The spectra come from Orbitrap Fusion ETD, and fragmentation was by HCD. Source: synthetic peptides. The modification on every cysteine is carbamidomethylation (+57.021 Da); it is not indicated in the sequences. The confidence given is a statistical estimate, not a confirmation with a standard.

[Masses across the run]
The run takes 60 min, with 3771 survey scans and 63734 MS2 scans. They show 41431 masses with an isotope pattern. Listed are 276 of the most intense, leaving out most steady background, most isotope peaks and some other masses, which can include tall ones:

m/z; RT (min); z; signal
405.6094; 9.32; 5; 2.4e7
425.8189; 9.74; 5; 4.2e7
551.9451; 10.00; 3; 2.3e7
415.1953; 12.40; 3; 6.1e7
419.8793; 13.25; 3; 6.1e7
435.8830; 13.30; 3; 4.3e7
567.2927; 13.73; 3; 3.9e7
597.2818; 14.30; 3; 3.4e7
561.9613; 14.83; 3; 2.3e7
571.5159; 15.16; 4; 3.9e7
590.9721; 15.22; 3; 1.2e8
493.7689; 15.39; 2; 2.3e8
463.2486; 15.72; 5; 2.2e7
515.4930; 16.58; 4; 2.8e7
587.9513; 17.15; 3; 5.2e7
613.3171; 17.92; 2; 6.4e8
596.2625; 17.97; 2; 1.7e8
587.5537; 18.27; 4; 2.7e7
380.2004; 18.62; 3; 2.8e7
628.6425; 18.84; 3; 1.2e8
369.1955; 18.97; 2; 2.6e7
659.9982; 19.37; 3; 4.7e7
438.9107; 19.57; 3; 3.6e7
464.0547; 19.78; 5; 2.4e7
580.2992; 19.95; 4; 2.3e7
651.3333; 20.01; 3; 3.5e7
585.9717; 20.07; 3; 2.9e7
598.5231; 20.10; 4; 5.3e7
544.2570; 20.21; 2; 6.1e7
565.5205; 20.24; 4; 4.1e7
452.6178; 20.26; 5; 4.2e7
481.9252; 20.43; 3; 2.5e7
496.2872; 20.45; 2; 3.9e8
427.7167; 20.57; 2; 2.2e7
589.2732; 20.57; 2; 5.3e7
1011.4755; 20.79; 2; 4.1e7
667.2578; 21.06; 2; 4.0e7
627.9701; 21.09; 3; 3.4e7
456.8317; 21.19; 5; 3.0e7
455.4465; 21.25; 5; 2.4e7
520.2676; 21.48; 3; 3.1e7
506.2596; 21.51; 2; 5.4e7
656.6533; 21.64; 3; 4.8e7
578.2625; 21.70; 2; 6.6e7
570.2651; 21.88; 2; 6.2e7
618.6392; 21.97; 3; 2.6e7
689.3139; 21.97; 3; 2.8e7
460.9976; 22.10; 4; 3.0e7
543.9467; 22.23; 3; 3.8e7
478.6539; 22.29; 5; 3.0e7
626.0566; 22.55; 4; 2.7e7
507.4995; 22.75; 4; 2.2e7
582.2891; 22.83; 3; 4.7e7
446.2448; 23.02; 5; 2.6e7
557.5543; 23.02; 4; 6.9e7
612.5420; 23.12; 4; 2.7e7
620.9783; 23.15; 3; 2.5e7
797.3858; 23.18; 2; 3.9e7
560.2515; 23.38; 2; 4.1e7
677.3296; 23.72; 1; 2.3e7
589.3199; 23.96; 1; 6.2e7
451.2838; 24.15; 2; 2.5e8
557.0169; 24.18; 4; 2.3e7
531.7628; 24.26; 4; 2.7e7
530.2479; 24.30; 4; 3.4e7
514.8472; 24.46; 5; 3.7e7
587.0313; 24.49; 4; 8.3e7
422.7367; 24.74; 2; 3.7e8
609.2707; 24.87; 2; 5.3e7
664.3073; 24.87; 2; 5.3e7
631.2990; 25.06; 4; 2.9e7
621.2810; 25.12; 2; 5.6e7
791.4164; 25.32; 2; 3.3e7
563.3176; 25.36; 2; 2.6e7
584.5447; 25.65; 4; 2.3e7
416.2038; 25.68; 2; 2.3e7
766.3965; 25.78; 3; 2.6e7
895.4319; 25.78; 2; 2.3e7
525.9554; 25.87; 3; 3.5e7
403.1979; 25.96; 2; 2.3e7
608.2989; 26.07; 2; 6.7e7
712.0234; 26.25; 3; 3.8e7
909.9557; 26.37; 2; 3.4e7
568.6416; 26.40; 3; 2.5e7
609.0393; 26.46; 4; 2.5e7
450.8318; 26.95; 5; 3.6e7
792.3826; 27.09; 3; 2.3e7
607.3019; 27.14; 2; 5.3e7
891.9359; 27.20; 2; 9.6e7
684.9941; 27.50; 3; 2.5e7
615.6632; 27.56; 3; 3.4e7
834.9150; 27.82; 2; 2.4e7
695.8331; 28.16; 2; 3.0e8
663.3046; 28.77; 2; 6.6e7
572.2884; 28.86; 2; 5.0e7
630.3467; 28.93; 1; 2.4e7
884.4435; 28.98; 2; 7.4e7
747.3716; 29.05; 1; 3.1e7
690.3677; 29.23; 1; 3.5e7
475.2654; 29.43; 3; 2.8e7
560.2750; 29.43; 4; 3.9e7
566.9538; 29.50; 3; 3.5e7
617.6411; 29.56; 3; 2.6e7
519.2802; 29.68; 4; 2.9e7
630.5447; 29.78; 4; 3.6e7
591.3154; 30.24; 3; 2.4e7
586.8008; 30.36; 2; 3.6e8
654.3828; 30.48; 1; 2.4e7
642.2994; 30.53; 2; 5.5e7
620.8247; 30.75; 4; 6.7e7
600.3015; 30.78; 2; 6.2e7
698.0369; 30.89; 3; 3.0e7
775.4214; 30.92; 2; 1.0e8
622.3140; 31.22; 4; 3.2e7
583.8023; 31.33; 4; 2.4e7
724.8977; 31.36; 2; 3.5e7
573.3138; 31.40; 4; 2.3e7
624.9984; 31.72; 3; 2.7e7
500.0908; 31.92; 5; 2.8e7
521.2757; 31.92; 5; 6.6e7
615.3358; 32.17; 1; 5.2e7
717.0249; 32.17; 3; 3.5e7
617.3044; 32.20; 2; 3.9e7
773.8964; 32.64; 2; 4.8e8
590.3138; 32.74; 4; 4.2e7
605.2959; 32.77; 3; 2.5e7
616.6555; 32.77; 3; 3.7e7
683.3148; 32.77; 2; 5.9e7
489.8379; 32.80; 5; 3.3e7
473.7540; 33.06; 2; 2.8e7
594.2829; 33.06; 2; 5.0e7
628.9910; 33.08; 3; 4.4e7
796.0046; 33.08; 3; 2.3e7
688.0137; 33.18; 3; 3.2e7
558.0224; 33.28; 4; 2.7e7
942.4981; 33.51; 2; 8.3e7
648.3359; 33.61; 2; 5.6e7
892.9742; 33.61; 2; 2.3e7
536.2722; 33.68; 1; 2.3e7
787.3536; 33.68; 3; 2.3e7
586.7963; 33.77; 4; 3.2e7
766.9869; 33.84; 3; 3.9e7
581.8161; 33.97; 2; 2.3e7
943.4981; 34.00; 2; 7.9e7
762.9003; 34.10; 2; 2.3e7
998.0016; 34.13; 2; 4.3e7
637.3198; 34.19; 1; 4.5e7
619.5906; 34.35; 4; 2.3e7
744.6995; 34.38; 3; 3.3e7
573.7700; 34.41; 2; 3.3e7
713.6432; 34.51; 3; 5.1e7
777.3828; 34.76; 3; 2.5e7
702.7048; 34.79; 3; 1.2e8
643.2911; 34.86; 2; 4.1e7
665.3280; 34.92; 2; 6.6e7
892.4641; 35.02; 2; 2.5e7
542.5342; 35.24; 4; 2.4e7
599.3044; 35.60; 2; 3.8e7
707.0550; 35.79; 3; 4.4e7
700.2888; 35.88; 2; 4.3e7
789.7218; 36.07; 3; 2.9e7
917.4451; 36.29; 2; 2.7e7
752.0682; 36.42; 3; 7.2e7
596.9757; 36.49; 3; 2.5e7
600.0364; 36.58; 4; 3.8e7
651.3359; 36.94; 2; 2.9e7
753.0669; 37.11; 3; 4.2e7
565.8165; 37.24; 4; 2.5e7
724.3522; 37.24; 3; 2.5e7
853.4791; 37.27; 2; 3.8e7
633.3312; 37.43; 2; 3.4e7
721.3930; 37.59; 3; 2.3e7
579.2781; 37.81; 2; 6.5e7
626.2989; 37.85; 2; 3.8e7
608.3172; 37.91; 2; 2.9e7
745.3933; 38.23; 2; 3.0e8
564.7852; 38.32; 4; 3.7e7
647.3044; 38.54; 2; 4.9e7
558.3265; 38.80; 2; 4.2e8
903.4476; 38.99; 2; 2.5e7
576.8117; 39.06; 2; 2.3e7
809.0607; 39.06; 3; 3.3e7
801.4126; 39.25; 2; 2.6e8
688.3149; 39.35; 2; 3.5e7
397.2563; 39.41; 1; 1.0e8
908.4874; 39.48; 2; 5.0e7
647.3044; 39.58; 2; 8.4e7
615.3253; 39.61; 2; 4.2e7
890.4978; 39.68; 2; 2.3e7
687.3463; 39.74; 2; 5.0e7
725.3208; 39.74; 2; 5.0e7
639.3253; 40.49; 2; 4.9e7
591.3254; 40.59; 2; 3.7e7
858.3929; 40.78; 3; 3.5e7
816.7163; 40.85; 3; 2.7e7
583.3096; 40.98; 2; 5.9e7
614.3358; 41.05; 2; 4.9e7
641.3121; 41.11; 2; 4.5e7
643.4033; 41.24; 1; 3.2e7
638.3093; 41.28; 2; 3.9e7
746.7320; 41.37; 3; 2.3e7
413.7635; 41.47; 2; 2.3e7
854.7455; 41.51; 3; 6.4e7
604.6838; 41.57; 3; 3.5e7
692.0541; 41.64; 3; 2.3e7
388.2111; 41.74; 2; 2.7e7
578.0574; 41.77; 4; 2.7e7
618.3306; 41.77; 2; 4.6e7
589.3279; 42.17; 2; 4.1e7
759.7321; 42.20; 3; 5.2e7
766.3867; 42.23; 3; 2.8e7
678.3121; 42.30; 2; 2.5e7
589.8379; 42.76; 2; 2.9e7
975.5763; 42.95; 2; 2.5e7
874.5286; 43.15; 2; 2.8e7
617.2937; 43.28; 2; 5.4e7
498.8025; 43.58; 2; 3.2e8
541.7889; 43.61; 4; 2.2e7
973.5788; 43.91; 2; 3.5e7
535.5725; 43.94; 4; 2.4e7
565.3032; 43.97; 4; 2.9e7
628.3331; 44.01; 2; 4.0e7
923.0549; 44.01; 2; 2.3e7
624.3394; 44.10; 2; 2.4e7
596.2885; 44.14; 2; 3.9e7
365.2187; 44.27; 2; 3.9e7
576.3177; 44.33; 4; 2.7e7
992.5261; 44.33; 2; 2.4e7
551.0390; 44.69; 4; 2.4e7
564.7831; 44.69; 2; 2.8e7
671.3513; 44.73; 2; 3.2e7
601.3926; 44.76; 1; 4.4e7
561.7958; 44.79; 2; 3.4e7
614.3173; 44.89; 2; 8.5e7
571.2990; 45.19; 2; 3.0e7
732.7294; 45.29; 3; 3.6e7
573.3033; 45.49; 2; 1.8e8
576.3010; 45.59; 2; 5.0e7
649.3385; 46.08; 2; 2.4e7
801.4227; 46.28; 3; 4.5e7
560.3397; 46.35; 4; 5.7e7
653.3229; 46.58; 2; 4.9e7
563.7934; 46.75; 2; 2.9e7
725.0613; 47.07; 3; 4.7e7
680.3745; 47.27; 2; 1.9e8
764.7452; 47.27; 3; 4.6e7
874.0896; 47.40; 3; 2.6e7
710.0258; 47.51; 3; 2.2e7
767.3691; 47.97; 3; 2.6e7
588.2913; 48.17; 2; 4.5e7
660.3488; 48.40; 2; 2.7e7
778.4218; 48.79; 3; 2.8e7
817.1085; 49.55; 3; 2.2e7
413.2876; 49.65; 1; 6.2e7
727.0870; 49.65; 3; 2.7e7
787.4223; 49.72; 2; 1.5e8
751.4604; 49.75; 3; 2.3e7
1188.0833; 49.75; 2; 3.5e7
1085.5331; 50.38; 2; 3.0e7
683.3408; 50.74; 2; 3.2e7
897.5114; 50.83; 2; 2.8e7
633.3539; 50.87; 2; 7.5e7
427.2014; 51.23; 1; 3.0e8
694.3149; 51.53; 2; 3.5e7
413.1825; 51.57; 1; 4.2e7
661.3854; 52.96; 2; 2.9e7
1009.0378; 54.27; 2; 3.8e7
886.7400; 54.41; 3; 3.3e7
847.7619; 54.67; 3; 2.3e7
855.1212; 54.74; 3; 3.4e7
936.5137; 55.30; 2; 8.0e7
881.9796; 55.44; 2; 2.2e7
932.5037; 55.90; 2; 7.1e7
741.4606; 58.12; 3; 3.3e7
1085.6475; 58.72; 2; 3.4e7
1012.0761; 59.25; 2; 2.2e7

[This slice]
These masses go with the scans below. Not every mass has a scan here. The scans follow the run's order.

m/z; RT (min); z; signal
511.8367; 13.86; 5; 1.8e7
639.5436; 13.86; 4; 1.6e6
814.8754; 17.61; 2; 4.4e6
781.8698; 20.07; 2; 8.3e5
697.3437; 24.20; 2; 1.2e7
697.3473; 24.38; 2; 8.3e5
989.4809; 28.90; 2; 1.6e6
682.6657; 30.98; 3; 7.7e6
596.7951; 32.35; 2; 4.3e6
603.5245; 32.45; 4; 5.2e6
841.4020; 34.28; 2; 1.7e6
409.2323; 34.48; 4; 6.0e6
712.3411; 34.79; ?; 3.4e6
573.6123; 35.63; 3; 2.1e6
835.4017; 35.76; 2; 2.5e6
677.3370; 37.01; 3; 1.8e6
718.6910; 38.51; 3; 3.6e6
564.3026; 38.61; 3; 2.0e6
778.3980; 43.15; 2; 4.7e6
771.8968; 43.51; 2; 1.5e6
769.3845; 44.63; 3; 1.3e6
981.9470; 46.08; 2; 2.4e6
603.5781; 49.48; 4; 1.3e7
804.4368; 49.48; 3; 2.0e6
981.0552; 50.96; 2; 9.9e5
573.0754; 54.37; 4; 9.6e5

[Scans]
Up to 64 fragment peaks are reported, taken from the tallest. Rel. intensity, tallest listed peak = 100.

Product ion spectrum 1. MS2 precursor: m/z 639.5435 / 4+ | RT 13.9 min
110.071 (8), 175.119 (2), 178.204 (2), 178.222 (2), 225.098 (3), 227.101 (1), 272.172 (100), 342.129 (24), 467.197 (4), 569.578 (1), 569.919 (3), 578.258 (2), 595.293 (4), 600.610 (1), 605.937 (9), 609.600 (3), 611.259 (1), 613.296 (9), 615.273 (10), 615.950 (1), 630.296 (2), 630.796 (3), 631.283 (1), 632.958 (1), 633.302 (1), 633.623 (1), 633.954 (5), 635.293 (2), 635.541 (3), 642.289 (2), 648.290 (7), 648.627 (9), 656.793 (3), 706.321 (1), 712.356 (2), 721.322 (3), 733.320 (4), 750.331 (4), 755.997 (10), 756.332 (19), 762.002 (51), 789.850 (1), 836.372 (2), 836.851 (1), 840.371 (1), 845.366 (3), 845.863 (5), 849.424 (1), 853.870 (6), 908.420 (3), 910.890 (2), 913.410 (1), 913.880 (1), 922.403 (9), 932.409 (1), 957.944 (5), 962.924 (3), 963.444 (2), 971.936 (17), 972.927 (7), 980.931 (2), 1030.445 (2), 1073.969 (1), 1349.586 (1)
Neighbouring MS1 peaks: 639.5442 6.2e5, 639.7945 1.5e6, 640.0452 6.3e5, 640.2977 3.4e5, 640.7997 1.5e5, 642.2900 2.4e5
Peptide matches: {"HSNQKPSETSTDEHQHVPEDPR": "99%"}
Peaks accounted for:
ion	m/z
imm(H)	110.071
y1	175.119
b2	225.098
internal PE	227.101
y2	272.172
internal PED	342.129
b4	467.197
b15^3	569.578
b5-17	578.258
b5	595.293
y5	613.296
b16^3	615.273
parent-17^4	635.293
parent-17^4 13C	635.541
b17^3	648.290
b17^3 13C	648.627
b12^2	656.793
y6	712.356
b13^2	721.322
b20^3	762.002
b14^2	789.850
b15-17^2	845.366
b15-17^2 13C	845.863
y7	849.424
b15^2	853.870
b8	908.420
b16-18^2	913.410
b16-17^2	913.880
b16^2	922.403
y16^2	932.409
b17-18^2	962.924
b17^2	971.936
y17^2	980.931

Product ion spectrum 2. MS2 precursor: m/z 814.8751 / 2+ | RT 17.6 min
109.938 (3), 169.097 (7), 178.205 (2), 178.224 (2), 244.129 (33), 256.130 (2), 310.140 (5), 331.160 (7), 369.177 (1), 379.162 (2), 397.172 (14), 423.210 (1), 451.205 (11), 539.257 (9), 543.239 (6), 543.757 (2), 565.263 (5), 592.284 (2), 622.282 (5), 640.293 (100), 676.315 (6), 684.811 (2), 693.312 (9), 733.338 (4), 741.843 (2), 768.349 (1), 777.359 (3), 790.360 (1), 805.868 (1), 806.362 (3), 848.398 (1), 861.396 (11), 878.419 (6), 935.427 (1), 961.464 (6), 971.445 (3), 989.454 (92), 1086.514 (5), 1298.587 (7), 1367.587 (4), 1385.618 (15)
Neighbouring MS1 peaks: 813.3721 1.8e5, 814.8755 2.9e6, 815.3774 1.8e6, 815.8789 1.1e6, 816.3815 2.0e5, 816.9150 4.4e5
Peptide matches: {"GAGAGHPGAGGAQPPDSPAG": "99%"}
Peaks accounted for:
ion	m/z
internal PA	169.097
y3	244.129
internal SPA	256.130
internal PPD	310.140
y4	331.160
internal PPDS	397.172
a6	423.210
b6	451.205
y6	543.239
b14^2	543.757
internal PPDSPA	565.263
b15^2	592.284
y7-18	622.282
y7	640.293
b9	676.315
b17^2	693.312
b10	733.338
b18^2	741.843
y8	768.349
b19^2	777.359
b11	790.360
parent-18^2	805.868
parent-17^2	806.362
b12	861.396
y11-18	935.427
a13	961.464
b13-18	971.445
b13	989.454
b14	1086.514
b16	1298.587
b17	1385.618

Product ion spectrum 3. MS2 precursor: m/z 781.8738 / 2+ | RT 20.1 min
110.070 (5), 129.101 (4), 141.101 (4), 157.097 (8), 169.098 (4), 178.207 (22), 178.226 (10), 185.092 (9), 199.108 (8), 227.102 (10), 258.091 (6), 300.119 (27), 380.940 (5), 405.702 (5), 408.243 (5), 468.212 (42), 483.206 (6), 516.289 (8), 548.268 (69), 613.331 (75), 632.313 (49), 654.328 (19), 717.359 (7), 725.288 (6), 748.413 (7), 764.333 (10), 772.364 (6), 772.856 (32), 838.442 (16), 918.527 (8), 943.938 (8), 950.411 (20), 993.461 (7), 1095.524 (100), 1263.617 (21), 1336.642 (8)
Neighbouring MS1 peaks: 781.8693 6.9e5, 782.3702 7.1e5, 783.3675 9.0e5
Peptide matches: {"SPDPAPCGPAPPGNTK": "85%"}
Peaks accounted for:
ion	m/z
y1-18	129.101
internal PA-28	141.101
a2	157.097
internal PA	169.098
b2	185.092
internal PC	258.091
b3	300.119
b5	468.212
internal PAPCG	483.206
y11^2	548.268
y6	613.331
y13^2	632.313
b7	725.288
parent-18^2	772.856
y9	838.442
b10	950.411
y11	1095.524
y13	1263.617

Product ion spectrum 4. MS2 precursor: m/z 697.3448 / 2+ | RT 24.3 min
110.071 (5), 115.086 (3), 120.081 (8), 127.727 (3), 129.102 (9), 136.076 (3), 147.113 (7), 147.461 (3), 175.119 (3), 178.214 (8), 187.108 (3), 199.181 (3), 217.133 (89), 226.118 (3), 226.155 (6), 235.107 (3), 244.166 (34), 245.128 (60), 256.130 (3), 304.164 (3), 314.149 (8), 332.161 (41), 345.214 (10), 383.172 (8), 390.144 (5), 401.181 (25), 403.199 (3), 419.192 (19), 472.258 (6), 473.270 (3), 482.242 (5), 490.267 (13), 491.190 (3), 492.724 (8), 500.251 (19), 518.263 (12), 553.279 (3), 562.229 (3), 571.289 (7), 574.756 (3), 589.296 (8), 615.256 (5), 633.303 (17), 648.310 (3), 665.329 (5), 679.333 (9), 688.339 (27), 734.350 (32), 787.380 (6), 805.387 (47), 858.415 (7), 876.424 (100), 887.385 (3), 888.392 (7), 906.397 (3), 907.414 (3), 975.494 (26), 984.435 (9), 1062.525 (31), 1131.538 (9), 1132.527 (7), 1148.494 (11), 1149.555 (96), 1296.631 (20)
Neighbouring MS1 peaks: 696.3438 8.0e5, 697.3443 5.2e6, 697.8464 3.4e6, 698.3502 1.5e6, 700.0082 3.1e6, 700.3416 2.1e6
Peptide matches: {"PFSSVAATCQTPK": "99%"}
Peaks accounted for:
ion	m/z
imm(F)	120.081
y1-18	129.102
y1	147.113
internal SV	187.108
a2	217.133
y2-18	226.155
internal FS	235.107
y2	244.166
b2	245.128
a3	304.164
b3-18	314.149
b3	332.161
y3	345.214
internal TCQ	390.144
b4-18	401.181
y7^2	403.199
b4	419.192
y4	473.270
a5	490.267
internal TCQT	491.190
b5-18	500.251
b5	518.263
b6-18	571.289
b6	589.296
y5	633.303
parent-18^2	688.339
y6	734.350
y7-18	787.380
y7	805.387
y8-18	858.415
y8	876.424
y9	975.494
y10	1062.525
y11-18	1131.538
y11-18 13C	1132.527
y11	1149.555
y12	1296.631

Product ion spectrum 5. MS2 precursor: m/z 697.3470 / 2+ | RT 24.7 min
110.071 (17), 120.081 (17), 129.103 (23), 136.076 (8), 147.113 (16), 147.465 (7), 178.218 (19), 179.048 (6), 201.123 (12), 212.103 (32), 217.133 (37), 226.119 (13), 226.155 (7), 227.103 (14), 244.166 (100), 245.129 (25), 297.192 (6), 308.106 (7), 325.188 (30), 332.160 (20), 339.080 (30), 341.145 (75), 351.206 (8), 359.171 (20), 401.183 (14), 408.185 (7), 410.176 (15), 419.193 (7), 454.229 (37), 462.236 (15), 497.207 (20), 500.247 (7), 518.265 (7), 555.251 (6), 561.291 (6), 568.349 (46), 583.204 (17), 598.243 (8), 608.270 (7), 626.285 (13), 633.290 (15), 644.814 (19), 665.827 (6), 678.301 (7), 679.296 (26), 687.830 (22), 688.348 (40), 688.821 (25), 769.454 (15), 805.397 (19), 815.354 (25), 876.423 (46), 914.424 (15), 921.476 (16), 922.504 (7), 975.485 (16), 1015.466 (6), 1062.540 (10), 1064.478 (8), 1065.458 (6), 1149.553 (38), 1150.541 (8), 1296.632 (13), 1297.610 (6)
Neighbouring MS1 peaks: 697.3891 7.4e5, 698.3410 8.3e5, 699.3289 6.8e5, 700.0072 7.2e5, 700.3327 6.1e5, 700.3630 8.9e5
Same precursor as scan 4 and at about the same time. Recurring here: scan 4's y2, y5, y7, y8, y9, y10, y11 and y12.
Peptide matches: {"PFSSVAATCQTPK": "99%"}
Peaks accounted for:
ion	m/z
imm(F)	120.081
y1-18	129.103
y1	147.113
a2	217.133
y2-18	226.155
y2	244.166
b2	245.129
b3	332.160
y6-17^2	359.171
b4-18	401.183
b4	419.193
b5-18	500.247
b5	518.265
y5	633.290
parent-18^2	688.348
parent-17^2	688.821
y7	805.397
y8	876.423
y9	975.485
y10	1062.540
y11	1149.553
b11	1150.541
y12	1296.632

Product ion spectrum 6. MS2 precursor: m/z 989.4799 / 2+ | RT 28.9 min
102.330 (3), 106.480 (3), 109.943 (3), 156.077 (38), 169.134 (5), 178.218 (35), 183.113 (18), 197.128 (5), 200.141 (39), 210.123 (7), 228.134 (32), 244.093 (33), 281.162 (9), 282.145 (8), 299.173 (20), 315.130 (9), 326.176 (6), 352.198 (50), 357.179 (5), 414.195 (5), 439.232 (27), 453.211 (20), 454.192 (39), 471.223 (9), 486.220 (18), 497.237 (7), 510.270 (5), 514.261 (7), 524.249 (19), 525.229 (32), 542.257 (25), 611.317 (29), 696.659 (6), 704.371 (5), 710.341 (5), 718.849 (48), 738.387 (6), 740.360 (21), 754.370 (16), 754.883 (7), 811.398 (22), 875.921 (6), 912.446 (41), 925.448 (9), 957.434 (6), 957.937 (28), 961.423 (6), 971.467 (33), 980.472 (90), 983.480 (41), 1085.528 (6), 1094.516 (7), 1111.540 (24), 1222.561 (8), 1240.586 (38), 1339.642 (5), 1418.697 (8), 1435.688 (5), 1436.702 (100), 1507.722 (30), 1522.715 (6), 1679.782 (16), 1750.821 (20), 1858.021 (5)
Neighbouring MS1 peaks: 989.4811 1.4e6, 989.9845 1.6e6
Peptide matches: {"QVAGDAPVEQATAETASPVH": "99%"}
Peaks accounted for:
ion	m/z
y1	156.077
internal PV-28	169.134
internal PV	197.128
a2	200.141
b2-18	210.123
b2	228.134
internal AGD	244.093
b3-18	281.162
b3-17	282.145
b3	299.173
internal AGDA	315.130
internal PVE	326.176
y3	352.198
internal VEQ	357.179
y4	439.232
b5-18	453.211
b5-17	454.192
b5	471.223
y5	510.270
a6	514.261
b6-18	524.249
b6-17	525.229
b6	542.257
y6	611.317
y14-17^2	710.341
y14^2	718.849
b8	738.387
y7	740.360
y15^2	754.370
y15^2 13C	754.883
y8	811.398
y18^2	875.921
y9	912.446
y19^2	925.448
parent-18^2	980.472
y10	983.480
y11-17	1094.516
y11	1111.540
y12-18	1222.561
y12	1240.586
y13	1339.642
y14-18	1418.697
y14	1436.702
y15	1507.722
b16-17	1522.715
y17	1679.782
y18	1750.821

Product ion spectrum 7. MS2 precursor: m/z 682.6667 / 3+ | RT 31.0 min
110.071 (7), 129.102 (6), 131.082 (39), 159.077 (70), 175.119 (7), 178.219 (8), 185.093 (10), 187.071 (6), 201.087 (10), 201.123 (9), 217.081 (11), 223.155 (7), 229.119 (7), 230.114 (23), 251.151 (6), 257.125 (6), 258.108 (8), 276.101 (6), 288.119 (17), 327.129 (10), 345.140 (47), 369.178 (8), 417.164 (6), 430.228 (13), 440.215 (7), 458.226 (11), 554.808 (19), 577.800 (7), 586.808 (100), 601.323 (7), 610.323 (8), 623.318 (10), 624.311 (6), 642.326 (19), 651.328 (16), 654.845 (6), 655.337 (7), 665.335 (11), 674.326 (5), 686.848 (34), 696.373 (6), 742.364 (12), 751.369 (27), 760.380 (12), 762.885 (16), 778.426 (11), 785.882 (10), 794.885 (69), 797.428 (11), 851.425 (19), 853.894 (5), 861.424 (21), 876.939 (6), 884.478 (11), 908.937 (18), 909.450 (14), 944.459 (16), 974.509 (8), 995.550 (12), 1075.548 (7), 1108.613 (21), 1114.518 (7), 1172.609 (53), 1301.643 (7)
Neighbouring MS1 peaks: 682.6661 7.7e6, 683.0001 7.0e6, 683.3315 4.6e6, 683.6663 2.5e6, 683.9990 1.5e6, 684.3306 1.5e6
Peptide matches: {"SAADLSEAEPTLTHM[Oxidation]SITR": "99%"}
Peaks accounted for:
ion	m/z
imm(H)	110.071
a2	131.082
b2	159.077
y1	175.119
internal AD	187.071
internal EA	201.087
internal LS	201.123
internal SE	217.081
internal DL	229.119
b3	230.114
internal AAD	258.108
internal SEA	288.119
b4-18	327.129
b4	345.140
internal SEAE	417.164
a5	430.228
b5-18	440.215
b5	458.226
y10-64^2	554.808
y10-18^2	577.800
y10^2	586.808
y5	623.318
y5 13C	624.311
y11-18^2	642.326
y11^2	651.328
y12-64^2	654.845
y12-64^2 13C	655.337
y12^2	686.848
y6-64	696.373
y6-18	742.364
y13^2	751.369
y6	760.380
y14-64^2	762.885
y14^2	794.885
y7-64	797.428
y15^2	851.425
y7	861.424
y16-64^2	876.939
y16^2	908.937
y16^2 13C	909.450
y17^2	944.459
y8	974.509
y9	1075.548
y10-64	1108.613
y10	1172.609
y11	1301.643

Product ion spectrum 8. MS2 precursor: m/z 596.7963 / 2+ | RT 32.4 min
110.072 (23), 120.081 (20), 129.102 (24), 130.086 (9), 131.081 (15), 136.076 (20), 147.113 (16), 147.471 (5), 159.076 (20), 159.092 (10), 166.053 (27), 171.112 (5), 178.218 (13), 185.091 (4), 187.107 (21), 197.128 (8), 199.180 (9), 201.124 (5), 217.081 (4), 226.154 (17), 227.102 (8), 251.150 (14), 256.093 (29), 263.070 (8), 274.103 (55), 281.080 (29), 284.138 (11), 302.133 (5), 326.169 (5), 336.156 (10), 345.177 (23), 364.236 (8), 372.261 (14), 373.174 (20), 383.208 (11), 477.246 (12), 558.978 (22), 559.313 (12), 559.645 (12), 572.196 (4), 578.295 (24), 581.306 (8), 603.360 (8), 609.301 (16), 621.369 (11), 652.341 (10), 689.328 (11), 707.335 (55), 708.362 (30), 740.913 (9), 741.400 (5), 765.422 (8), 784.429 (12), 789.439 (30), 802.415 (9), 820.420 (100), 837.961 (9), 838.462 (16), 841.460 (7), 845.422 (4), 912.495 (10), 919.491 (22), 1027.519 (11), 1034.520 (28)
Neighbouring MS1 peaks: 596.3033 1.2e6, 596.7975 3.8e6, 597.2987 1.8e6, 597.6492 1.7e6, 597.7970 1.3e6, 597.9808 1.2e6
Peptide matches: {"ASDVLETSGWK": "99%"}
Peaks accounted for:
ion	m/z
y1-18	129.102
y1-17	130.086
a2	131.081
y1	147.113
b2	159.076
imm(W)	159.092
b3-18	256.093
b3	274.103
internal SDV	302.133
a4	345.177
b4	373.174
y4	477.246
y5	578.295
y6-18	689.328
y6	707.335
y7-18	802.415
y7	820.420
y8	919.491
y9	1034.520

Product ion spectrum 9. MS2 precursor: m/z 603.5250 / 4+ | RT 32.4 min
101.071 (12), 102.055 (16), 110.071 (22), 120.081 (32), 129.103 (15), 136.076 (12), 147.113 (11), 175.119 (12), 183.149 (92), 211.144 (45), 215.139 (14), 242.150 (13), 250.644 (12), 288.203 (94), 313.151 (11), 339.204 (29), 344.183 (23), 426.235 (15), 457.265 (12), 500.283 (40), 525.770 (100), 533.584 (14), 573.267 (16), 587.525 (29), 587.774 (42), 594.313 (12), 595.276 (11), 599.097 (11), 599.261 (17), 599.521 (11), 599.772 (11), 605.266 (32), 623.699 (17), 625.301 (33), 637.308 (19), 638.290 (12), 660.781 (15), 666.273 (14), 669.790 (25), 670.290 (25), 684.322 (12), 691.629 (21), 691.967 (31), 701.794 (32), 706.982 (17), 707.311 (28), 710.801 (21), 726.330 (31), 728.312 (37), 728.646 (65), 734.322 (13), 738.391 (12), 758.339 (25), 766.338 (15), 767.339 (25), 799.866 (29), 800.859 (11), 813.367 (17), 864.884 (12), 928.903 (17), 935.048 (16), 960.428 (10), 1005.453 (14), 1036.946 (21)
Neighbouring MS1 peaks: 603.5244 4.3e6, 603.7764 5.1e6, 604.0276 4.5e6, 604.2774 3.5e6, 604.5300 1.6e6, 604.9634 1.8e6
Peptide matches: {"PLQSEEEFIEHCQM[Oxidation]HPDLR": "50%", "PLQSEEEFLEHCQM[Oxidation]HPDLR": "50%"}
The I/L forms fit the peaks equally well.
Peaks accounted for (top candidate):
ion	m/z
imm(Q)	101.071
imm(E)	102.055
imm(H)	110.071
imm(F)	120.081
y1	175.119
a2	183.149
b2	211.144
internal LQ	242.150
y4^2	250.644
y2	288.203
b3	339.204
b4	426.235
y4	500.283
y12^3	533.584
y9-64^2	573.267
parent-64^4	587.525
parent-64^4 13C	587.774
parent-17^4	599.261
parent-17^4 13C	599.521
parent-17^4 13C2	599.772
y9^2	605.266
y10-18^2	660.781
y10^2	669.790
y10^2 13C	670.290
b6	684.322
y16^3	691.629
y16^3 13C	691.967
y11^2	726.330
y17^3	734.322
y12^2	799.866
b7	813.367
y14^2	928.903
b8	960.428
y16^2	1036.946

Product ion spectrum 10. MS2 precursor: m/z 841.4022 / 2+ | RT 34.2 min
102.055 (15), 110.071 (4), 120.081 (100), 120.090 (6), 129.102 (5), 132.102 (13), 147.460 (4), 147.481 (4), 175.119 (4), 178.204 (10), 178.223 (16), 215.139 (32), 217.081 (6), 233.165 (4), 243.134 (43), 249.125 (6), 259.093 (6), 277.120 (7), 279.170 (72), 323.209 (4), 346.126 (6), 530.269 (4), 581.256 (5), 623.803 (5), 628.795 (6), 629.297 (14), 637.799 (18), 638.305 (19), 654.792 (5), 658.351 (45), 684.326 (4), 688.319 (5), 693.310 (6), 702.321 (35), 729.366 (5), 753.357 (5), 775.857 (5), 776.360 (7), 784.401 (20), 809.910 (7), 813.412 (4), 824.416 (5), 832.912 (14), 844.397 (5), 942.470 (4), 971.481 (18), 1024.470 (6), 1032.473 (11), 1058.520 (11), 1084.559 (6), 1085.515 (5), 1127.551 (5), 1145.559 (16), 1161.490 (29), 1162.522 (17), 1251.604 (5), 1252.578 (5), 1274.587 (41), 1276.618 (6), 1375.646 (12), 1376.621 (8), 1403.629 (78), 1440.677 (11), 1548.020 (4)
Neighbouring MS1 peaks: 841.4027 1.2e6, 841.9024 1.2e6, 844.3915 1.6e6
Peptide matches: {"LESTARPSESSEEFL": "99%"}
Peaks accounted for:
ion	m/z
imm(E)	102.055
imm(F)	120.081
y1	132.102
a2	215.139
internal ES	217.081
b2	243.134
internal EF-28	249.125
internal EE	259.093
internal EF	277.120
y2	279.170
internal SEE	346.126
b12-18^2	628.795
b12-17^2	629.297
b12^2	637.799
b12^2 13C	638.305
b6	658.351
y6-18	693.310
b13^2	702.321
b14^2	775.857
y14-17^2	776.360
b8-18	824.416
b9	971.481
y9	1024.470
b10	1058.520
b11-18	1127.551
b11	1145.559
y10-18	1162.522
y11	1251.604
b12	1274.587
a13	1375.646
b13	1403.629

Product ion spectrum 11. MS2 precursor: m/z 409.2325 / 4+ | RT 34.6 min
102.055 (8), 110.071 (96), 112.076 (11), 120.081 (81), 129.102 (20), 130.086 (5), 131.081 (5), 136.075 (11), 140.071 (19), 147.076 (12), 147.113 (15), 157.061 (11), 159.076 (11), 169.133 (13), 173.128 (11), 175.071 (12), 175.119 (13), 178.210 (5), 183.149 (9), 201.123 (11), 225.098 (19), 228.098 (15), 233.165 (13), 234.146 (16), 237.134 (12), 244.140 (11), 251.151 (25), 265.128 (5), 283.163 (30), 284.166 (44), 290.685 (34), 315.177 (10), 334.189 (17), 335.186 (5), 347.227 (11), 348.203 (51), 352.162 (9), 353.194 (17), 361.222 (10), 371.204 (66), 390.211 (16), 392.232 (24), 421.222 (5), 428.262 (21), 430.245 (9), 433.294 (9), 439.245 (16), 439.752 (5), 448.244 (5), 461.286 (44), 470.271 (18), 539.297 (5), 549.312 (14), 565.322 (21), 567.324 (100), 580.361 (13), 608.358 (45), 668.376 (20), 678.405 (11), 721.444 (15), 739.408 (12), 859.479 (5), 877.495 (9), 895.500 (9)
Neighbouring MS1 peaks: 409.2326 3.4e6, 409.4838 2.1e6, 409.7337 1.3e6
Peptide matches: {"PLHLFLSSATPVHSK": "99%"}
Peaks accounted for:
ion	m/z
imm(H)	110.071
imm(F)	120.081
y1-18	129.102
y1-17	130.086
internal SA-28	131.081
internal SS-28	147.076
y1	147.113
internal SS-18	157.061
internal SA	159.076
internal LS-28	173.128
internal SS	175.071
a2	183.149
internal LS	201.123
internal HS	225.098
y2	234.146
internal VH	237.134
internal LH	251.151
y5^2	284.166
internal PVH	334.189
internal PVH 13C	335.186
b3	348.203
y3-18	353.194
b6^2	361.222
y3	371.204
internal PVHS	421.222
a4	433.294
b8-18^2	439.245
b8-18^2 13C	439.752
b4	461.286
y4	470.271
y5-18	549.312
y5	567.324
a5	580.361
b5	608.358
y6	668.376
b6	721.444
y7	739.408
b8-18	877.495
b8	895.500

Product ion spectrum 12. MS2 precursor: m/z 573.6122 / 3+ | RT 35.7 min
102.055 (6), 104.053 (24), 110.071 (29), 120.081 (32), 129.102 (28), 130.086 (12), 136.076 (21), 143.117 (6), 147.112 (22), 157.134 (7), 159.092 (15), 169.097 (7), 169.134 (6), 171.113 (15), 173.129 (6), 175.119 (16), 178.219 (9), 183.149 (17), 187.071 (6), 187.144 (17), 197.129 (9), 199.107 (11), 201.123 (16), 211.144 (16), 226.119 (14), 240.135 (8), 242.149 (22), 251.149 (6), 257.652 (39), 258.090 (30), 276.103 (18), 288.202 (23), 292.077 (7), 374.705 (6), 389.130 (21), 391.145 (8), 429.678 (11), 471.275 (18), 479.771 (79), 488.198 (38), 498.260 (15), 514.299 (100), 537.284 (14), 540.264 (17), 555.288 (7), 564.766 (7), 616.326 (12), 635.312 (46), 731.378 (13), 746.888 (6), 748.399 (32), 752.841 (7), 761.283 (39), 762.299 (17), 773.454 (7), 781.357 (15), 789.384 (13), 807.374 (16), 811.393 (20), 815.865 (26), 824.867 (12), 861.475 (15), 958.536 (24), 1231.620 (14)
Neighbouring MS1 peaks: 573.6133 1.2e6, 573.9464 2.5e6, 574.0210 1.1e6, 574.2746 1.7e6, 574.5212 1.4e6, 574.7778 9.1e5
Peptide matches: {"PCMVSADPLLHSYTK": "99%"}
Peaks accounted for:
ion	m/z
imm(M)	104.053
imm(H)	110.071
y1-18	129.102
y1-17	130.086
imm(Y)	136.076
y1	147.112
internal PL-28	183.149
internal AD	187.071
internal PL	211.144
internal LH	251.149
b2	258.090
internal CM	292.077
y6^2	374.705
b3	389.130
internal CMV	391.145
y8^2	479.771
b4	488.198
y4	498.260
y9^2	537.284
y11^2	616.326
y5	635.312
y13^2	731.378
y6	748.399
b7	761.283
b7 13C	762.299
y14^2	811.393
y7	861.475
y8	958.536
y11	1231.620

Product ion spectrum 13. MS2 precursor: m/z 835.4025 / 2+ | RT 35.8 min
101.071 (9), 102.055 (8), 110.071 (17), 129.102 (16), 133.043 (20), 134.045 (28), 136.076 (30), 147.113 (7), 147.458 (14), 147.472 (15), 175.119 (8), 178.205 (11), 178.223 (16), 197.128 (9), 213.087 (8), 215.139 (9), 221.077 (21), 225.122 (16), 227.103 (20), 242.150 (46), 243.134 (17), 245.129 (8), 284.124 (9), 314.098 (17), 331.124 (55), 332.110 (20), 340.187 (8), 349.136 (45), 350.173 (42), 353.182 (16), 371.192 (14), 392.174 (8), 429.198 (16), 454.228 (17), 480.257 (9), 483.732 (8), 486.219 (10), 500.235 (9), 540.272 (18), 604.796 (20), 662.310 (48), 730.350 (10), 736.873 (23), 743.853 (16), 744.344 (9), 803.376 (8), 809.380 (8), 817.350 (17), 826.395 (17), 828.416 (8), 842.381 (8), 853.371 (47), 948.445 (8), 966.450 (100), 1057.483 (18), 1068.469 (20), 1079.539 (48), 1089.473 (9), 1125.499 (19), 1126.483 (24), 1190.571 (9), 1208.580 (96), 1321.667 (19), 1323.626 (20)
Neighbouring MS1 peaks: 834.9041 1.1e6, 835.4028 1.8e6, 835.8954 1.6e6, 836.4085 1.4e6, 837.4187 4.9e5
Peptide matches: {"TIHQEDELIEIQSD": "99%"}
Peaks accounted for:
ion	m/z
imm(Q)	101.071
imm(E)	102.055
imm(H)	110.071
y1	134.045
b2-18	197.128
b2	215.139
y2	221.077
internal EL-18	225.122
internal IQ	242.150
internal EL	243.134
y3-18	331.124
y3-17	332.110
y3	349.136
internal EIQ-18	353.182
internal EIQ	371.192
b4	480.257
b8^2	483.732
b9^2	540.272
b10^2	604.796
parent-18^2	826.395
b7	853.371
b8-18	948.445
b8	966.450
b9	1079.539
b10	1208.580
b11	1321.667

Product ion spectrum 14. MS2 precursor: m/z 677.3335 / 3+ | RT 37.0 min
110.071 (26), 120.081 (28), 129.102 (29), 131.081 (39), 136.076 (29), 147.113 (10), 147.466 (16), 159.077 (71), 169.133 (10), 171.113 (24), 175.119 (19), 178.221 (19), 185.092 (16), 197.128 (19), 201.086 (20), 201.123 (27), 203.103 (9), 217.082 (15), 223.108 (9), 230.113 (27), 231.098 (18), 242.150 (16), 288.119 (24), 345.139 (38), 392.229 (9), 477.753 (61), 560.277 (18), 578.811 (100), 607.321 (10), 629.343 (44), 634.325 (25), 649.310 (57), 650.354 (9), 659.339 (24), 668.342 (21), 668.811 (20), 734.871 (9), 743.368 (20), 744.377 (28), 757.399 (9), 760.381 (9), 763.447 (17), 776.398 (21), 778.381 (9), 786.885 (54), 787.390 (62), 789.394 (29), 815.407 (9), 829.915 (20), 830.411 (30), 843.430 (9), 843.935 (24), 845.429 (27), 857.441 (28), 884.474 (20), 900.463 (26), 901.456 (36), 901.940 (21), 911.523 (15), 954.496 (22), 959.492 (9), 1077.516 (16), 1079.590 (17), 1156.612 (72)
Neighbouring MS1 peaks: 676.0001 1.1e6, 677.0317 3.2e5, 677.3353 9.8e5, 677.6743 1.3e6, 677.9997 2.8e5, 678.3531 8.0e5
Relative to scan 7, the neutral mass is about 16.00 Da lighter. Shared peaks include scan 7's b2, b3, b4 and y1. Moved by the same mass, divided by the ion's charge: that scan's y5 to 607.321, y6 to 744.377, y7 to 845.429, y10 to 1156.612, y10^2 to 578.811.
Peptide matches: {"SAADLSEAEPTLTHMSITR": "99%"}
Peaks accounted for:
ion	m/z
imm(H)	110.071
a2	131.081
b2	159.077
y1	175.119
b3	230.113
internal SEA	288.119
b4	345.139
y10^2	578.811
y5	607.321
y11-18^2	634.325
y13^2	743.368
y6	744.377
y14-17^2	778.381
y14^2	786.885
y14^2 13C	787.390
y15^2	843.430
y7	845.429
y10	1156.612

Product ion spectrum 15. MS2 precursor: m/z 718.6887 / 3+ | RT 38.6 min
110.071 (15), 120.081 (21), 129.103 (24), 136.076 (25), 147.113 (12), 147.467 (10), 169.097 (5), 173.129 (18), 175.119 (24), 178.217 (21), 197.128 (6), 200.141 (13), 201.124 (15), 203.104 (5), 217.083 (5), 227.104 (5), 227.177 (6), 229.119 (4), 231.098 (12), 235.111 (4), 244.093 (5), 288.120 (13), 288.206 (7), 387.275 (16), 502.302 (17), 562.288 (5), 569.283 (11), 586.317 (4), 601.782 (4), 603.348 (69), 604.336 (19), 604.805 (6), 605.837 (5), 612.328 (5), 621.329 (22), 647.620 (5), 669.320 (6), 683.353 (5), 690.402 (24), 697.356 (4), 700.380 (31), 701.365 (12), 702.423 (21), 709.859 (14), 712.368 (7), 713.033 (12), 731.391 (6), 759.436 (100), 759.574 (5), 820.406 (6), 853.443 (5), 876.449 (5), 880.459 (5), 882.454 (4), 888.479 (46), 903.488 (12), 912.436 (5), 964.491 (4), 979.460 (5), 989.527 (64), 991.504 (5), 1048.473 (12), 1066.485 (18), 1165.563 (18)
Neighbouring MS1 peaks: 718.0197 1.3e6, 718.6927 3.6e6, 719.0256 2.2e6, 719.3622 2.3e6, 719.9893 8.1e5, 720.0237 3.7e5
Peptide matches: {"KEYSIAGDDSVTEGVTDLVR": "99%"}
Peaks accounted for:
ion	m/z
imm(Y)	136.076
internal SI-28	173.129
y1	175.119
internal SI	201.124
internal TE-28	203.104
internal TD	217.083
internal DL	229.119
internal TE	231.098
internal AGD	244.093
internal TEG	288.120
y3	387.275
y4	502.302
y5-17	586.317
y5	603.348
b5	621.329
y6	702.423
parent-17^3	713.033
b7-18	731.391
y7	759.436
y8	888.479
b9	979.460
y9	989.527
b10-18	1048.473
b10	1066.485
b11	1165.563

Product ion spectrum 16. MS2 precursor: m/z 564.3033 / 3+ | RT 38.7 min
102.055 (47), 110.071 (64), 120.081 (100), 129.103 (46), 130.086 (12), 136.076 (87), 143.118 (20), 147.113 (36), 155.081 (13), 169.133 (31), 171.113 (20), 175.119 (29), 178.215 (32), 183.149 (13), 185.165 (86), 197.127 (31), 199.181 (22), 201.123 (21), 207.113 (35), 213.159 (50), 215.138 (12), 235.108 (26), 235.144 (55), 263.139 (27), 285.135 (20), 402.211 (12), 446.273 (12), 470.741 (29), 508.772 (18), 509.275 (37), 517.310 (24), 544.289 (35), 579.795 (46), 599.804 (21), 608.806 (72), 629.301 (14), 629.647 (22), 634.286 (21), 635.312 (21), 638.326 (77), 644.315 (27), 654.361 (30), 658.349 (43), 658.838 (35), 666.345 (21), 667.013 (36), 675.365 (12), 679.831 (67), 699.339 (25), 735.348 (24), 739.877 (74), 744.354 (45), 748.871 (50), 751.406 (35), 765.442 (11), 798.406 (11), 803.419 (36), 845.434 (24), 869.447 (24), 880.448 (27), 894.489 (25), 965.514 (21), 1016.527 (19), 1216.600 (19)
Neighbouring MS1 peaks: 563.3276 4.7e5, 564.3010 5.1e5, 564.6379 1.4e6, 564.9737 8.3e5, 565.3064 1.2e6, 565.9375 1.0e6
Peptide matches: {"LVYVEAFSQHAITGR": "99%"}
Peaks accounted for:
ion	m/z
imm(E)	102.055
imm(H)	110.071
imm(F)	120.081
imm(Y)	136.076
y1	175.119
a2	185.165
b2	213.159
y4	446.273
y9^2	508.772
y5	517.310
y10^2	544.289
y11-18^2	599.804
y11^2	608.806
y6	654.361
y12^2	658.349
b6	675.365
y13^2	739.877
y8	869.447
y9	1016.527
y11	1216.600

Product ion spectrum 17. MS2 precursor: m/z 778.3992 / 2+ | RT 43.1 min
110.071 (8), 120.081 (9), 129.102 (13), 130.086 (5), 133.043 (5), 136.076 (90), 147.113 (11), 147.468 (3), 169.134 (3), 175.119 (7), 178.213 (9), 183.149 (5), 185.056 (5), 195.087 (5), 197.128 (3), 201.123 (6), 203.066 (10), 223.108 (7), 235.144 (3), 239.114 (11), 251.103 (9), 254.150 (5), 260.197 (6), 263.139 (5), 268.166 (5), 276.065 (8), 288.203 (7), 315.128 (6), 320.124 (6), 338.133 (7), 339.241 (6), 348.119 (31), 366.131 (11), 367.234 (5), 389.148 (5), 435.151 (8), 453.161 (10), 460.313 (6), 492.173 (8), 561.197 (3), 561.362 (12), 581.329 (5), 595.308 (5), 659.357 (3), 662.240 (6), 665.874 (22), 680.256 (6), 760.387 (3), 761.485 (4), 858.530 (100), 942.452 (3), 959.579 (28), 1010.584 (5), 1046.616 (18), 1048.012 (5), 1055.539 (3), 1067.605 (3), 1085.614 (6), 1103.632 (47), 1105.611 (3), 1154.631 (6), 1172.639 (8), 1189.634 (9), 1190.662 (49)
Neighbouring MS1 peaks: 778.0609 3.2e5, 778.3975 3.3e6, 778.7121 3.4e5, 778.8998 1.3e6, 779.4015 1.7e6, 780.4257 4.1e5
Peptide matches: {"DSYSGSTPSITSLIK": "99%"}
Peaks accounted for:
ion	m/z
y1-18	129.102
y1-17	130.086
imm(Y)	136.076
y1	147.113
b2-18	185.056
internal SI	201.123
b2	203.066
internal SY-28	223.108
internal SY	251.103
y2	260.197
a3	338.133
b3-18	348.119
b3	366.131
b4-18	435.151
b4	453.161
y4	460.313
b5-18	492.173
y5	561.362
b7-18	680.256
y7	761.485
y8	858.530
y9	959.579
y10	1046.616
y11-18	1085.614
y11	1103.632
y12	1190.662

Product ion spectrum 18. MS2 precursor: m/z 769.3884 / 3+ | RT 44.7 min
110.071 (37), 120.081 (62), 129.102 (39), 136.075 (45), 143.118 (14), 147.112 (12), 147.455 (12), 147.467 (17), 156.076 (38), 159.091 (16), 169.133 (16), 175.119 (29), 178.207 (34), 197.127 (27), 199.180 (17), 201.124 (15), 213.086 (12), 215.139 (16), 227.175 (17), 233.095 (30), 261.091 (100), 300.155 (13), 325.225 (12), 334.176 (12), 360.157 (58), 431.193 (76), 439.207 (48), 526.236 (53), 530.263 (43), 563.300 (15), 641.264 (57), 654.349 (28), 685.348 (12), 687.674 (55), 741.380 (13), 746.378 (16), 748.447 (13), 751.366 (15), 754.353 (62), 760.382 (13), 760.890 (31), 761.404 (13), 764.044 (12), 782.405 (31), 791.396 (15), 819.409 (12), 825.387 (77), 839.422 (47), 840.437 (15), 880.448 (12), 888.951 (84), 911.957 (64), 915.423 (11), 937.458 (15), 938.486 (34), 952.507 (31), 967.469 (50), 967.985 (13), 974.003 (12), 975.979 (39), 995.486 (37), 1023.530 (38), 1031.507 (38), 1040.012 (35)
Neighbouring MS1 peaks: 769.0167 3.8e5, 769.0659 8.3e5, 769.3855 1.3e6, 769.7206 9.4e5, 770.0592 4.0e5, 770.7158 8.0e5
Peptide matches: {"MEVAVPVKQEAEGLALDSPWH": "99%"}
Peaks accounted for:
ion	m/z
imm(H)	110.071
y1	156.076
imm(W)	159.091
internal VP-28	169.133
internal VP	197.127
a2	233.095
b2	261.091
internal EVA	300.155
internal PVK	325.225
b3	360.157
b4	431.193
y3	439.207
y4	526.236
b5	530.263
y5	641.264
b14^2	741.380
y6	754.353
y7	825.387
y15^2	840.437
y16-17^2	880.448
y16^2	888.951
y8	938.486
y18^2	974.003
y9	995.486
y19^2	1023.530

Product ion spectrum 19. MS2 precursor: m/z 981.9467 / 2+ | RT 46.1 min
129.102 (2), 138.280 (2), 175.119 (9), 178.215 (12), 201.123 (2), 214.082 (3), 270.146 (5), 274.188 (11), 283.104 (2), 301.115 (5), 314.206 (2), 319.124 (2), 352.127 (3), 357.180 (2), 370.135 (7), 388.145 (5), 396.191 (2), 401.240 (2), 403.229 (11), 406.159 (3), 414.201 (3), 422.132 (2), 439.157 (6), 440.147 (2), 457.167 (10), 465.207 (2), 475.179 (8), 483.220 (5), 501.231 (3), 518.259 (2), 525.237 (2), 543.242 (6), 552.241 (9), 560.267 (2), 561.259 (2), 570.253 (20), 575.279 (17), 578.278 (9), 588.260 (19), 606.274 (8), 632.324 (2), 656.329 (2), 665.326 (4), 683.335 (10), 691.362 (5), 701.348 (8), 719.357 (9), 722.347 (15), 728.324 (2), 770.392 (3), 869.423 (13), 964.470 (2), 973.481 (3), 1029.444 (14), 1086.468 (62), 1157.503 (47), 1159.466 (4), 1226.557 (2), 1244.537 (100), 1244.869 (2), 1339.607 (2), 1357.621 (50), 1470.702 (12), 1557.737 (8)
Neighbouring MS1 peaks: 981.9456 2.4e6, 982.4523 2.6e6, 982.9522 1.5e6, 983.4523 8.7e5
Peptide matches: {"SGSSSSLLSAGCFFGDEVR": "99%"}
Peaks accounted for:
ion	m/z
y1	175.119
internal SL	201.123
b3-18	214.082
y2	274.188
b4-18	301.115
internal SLL	314.206
b4	319.124
b5-18	388.145
internal SSLL	401.240
y3	403.229
b5	406.159
b6-18	475.179
y4-17	501.231
y4	518.259
y10-18^2	570.253
y5	575.279
a7	578.278
b7-18	588.260
b7	606.274
a8	691.362
b8-18	701.348
b8	719.357
y6	722.347
y7	869.423
y8	1029.444
y9	1086.468
y10	1157.503
y11	1244.537
y12-18	1339.607
y12	1357.621
y13	1470.702
y14	1557.737

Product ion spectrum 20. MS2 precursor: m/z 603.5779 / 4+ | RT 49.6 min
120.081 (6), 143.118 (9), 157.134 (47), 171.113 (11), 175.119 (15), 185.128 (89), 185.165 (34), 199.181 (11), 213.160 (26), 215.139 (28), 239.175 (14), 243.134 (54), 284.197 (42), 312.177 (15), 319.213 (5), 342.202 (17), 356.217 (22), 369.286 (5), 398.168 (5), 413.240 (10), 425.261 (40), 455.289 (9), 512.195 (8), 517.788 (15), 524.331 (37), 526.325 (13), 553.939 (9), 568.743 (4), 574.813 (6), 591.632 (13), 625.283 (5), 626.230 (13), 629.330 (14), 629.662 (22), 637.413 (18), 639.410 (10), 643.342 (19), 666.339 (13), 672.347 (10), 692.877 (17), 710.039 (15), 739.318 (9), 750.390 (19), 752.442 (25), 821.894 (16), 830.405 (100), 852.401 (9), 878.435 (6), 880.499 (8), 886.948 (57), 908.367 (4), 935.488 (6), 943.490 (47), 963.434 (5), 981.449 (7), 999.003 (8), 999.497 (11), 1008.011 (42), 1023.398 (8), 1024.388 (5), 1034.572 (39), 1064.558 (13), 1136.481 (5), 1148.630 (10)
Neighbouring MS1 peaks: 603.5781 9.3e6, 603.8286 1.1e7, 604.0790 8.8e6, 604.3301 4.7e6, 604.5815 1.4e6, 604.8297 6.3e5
Peptide matches: {"IAVLELICDVHNPGQDLVIHR": "99%"}
Peaks accounted for:
ion	m/z
internal AV-28	143.118
a2	157.134
internal AV	171.113
y1	175.119
b2	185.128
internal VL-28	185.165
internal VL	213.160
internal LE-28	215.139
internal LE	243.134
b3	284.197
y2	312.177
y5^2	319.213
internal VLE	342.202
internal LEL	356.217
internal PGQD	398.168
internal AVLE	413.240
y3	425.261
internal VLEL	455.289
internal CDVH	512.195
y9^2	517.788
y4	524.331
b5	526.325
y14^3	553.939
y10^2	574.813
y15^3	591.632
y16^3	629.330
y16^3 13C	629.662
y5	637.413
b6	639.410
y11^2	643.342
y17^3	672.347
y12^2	692.877
y18^3	710.039
y13^2	750.390
y6	752.442
y15-17^2	878.435
y7	880.499
y15^2	886.948
b17-18^2	935.488
y16^2	943.490
y17-18^2	999.003
y17-17^2	999.497
y17^2	1008.011
y9	1034.572
y18^2	1064.558

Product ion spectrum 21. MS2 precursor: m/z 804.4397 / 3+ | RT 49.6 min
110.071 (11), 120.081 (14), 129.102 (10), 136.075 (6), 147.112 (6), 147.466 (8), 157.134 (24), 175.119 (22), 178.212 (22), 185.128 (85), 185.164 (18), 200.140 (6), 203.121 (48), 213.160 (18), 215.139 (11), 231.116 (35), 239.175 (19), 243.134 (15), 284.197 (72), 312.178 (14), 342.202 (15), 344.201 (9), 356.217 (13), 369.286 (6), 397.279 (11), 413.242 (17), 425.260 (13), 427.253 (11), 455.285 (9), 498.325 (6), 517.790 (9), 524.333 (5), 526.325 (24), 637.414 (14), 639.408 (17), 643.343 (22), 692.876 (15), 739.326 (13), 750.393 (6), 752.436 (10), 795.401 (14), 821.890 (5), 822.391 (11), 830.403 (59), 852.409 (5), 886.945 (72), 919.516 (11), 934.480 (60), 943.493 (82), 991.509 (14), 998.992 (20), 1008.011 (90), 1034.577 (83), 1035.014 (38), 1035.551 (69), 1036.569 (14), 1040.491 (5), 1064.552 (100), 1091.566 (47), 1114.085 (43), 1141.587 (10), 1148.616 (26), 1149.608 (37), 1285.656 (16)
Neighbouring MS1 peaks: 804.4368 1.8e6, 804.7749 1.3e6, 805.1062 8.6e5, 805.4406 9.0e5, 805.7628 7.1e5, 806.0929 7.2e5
Same neutral mass as scan 20, in a different charge state and at about the same time. Shared peaks include that scan's y9^2, y11^2, y12^2, y13^2, y15^2, y16^2, y17^2 and y18^2.
Peptide matches: {"IAVLELICDVHNPGQDLVIHR": "90%"}
Peaks accounted for:
ion	m/z
imm(H)	110.071
a2	157.134
y1	175.119
b2	185.128
internal VL-28	185.164
internal VL	213.160
internal LE-28	215.139
internal LE	243.134
b3	284.197
y2	312.178
internal VLE	342.202
internal LEL	356.217
a4	369.286
b4	397.279
internal AVLE	413.242
y3	425.260
internal VLEL	455.285
a5	498.325
y9^2	517.790
y4	524.333
b5	526.325
y5	637.414
b6	639.408
y11^2	643.343
y12^2	692.876
y13^2	750.393
y6	752.436
y15^2	886.945
y8-18	919.516
y16-18^2	934.480
y16^2	943.493
y17-18^2	998.992
y17^2	1008.011
y9	1034.577
y18^2	1064.552
y19^2	1114.085
y10	1148.616
y20^2	1149.608
y11	1285.656

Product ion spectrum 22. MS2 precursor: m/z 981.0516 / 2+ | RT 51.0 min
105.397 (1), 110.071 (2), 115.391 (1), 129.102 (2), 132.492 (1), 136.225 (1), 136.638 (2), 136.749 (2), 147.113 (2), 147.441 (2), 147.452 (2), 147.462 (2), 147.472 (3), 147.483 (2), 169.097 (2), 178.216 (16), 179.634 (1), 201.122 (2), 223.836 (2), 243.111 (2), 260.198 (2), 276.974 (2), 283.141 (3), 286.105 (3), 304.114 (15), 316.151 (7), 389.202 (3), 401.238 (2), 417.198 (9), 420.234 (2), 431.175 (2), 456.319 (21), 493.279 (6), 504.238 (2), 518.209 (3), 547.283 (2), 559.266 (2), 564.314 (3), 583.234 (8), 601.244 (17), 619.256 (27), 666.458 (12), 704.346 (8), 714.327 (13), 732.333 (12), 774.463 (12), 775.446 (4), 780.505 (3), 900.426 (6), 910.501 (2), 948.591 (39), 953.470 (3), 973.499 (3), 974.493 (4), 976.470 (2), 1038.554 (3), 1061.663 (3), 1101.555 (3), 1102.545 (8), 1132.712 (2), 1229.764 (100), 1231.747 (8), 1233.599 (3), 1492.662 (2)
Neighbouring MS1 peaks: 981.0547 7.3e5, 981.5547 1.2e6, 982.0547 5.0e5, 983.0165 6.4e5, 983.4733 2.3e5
Peptide matches: {"STDLSDIPALPANPIPVIK": "99%"}
Peaks accounted for:
ion	m/z
y1-18	129.102
y1	147.113
internal PA	169.097
internal LS	201.122
y2	260.198
internal PAN	283.141
b3-18	286.105
b3	304.114
internal DLS	316.151
a4	389.202
b4	417.198
internal DLSD	431.175
y4	456.319
internal PANPI	493.279
b5	504.238
internal PALPAN	564.314
b6-18	601.244
b6	619.256
y6	666.458
a7	704.346
b7-18	714.327
b7	732.333
y7	780.505
b9	900.426
y9	948.591
y10	1061.663
y11	1132.712
y12	1229.764

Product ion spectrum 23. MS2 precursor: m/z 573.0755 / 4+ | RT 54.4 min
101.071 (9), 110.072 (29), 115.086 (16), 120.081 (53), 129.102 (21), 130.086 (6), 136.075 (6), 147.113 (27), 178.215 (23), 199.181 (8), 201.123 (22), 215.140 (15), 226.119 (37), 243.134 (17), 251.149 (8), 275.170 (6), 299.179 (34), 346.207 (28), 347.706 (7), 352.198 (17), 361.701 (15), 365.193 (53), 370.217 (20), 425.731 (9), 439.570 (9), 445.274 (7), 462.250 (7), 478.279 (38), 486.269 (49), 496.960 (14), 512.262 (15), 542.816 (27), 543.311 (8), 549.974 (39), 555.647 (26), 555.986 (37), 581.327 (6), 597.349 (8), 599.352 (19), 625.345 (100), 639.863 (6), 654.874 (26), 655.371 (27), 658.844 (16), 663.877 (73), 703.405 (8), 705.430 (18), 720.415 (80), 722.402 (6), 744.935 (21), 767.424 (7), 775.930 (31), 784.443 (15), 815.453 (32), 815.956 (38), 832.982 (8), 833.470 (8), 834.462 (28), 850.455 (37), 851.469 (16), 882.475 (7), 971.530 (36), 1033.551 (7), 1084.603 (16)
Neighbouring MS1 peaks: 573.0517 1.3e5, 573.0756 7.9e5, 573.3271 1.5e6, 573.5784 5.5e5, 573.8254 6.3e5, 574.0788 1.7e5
Peptide matches: {"EAGLLLHTGASVAVLGPSPSSVVK": "60%"}
Peaks accounted for:
ion	m/z
imm(H)	110.072
y1-18	129.102
y1-17	130.086
y1	147.113
y5-18^2	251.149
y7^2	352.198
b6	597.349
y6-17	599.352
y14-18^2	654.874
y14-17^2	655.371
y14^2	663.877
y7	703.405

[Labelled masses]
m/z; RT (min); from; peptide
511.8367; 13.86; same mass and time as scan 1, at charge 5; HSNQKPSETSTDEHQHVPEDPR
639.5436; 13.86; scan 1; HSNQKPSETSTDEHQHVPEDPR
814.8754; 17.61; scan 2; GAGAGHPGAGGAQPPDSPAG
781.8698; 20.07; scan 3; SPDPAPCGPAPPGNTK
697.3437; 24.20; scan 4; PFSSVAATCQTPK
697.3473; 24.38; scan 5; PFSSVAATCQTPK
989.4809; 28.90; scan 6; QVAGDAPVEQATAETASPVH
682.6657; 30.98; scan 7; SAADLSEAEPTLTHM[Oxidation]SITR
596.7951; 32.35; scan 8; ASDVLETSGWK
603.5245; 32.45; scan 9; PLQSEEEFIEHCQM[Oxidation]HPDLR (I or L uncertain)
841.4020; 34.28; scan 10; LESTARPSESSEEFL
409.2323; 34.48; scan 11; PLHLFLSSATPVHSK
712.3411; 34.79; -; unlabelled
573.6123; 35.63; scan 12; PCMVSADPLLHSYTK
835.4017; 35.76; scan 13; TIHQEDELIEIQSD
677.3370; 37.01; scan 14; SAADLSEAEPTLTHMSITR
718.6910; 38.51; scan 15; KEYSIAGDDSVTEGVTDLVR
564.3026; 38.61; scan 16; LVYVEAFSQHAITGR
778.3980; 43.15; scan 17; DSYSGSTPSITSLIK
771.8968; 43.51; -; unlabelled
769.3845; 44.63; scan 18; MEVAVPVKQEAEGLALDSPWH
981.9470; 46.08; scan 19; SGSSSSLLSAGCFFGDEVR
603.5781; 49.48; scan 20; IAVLELICDVHNPGQDLVIHR
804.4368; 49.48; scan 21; IAVLELICDVHNPGQDLVIHR
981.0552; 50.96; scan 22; STDLSDIPALPANPIPVIK
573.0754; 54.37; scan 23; EAGLLLHTGASVAVLGPSPSSVVK (uncertain)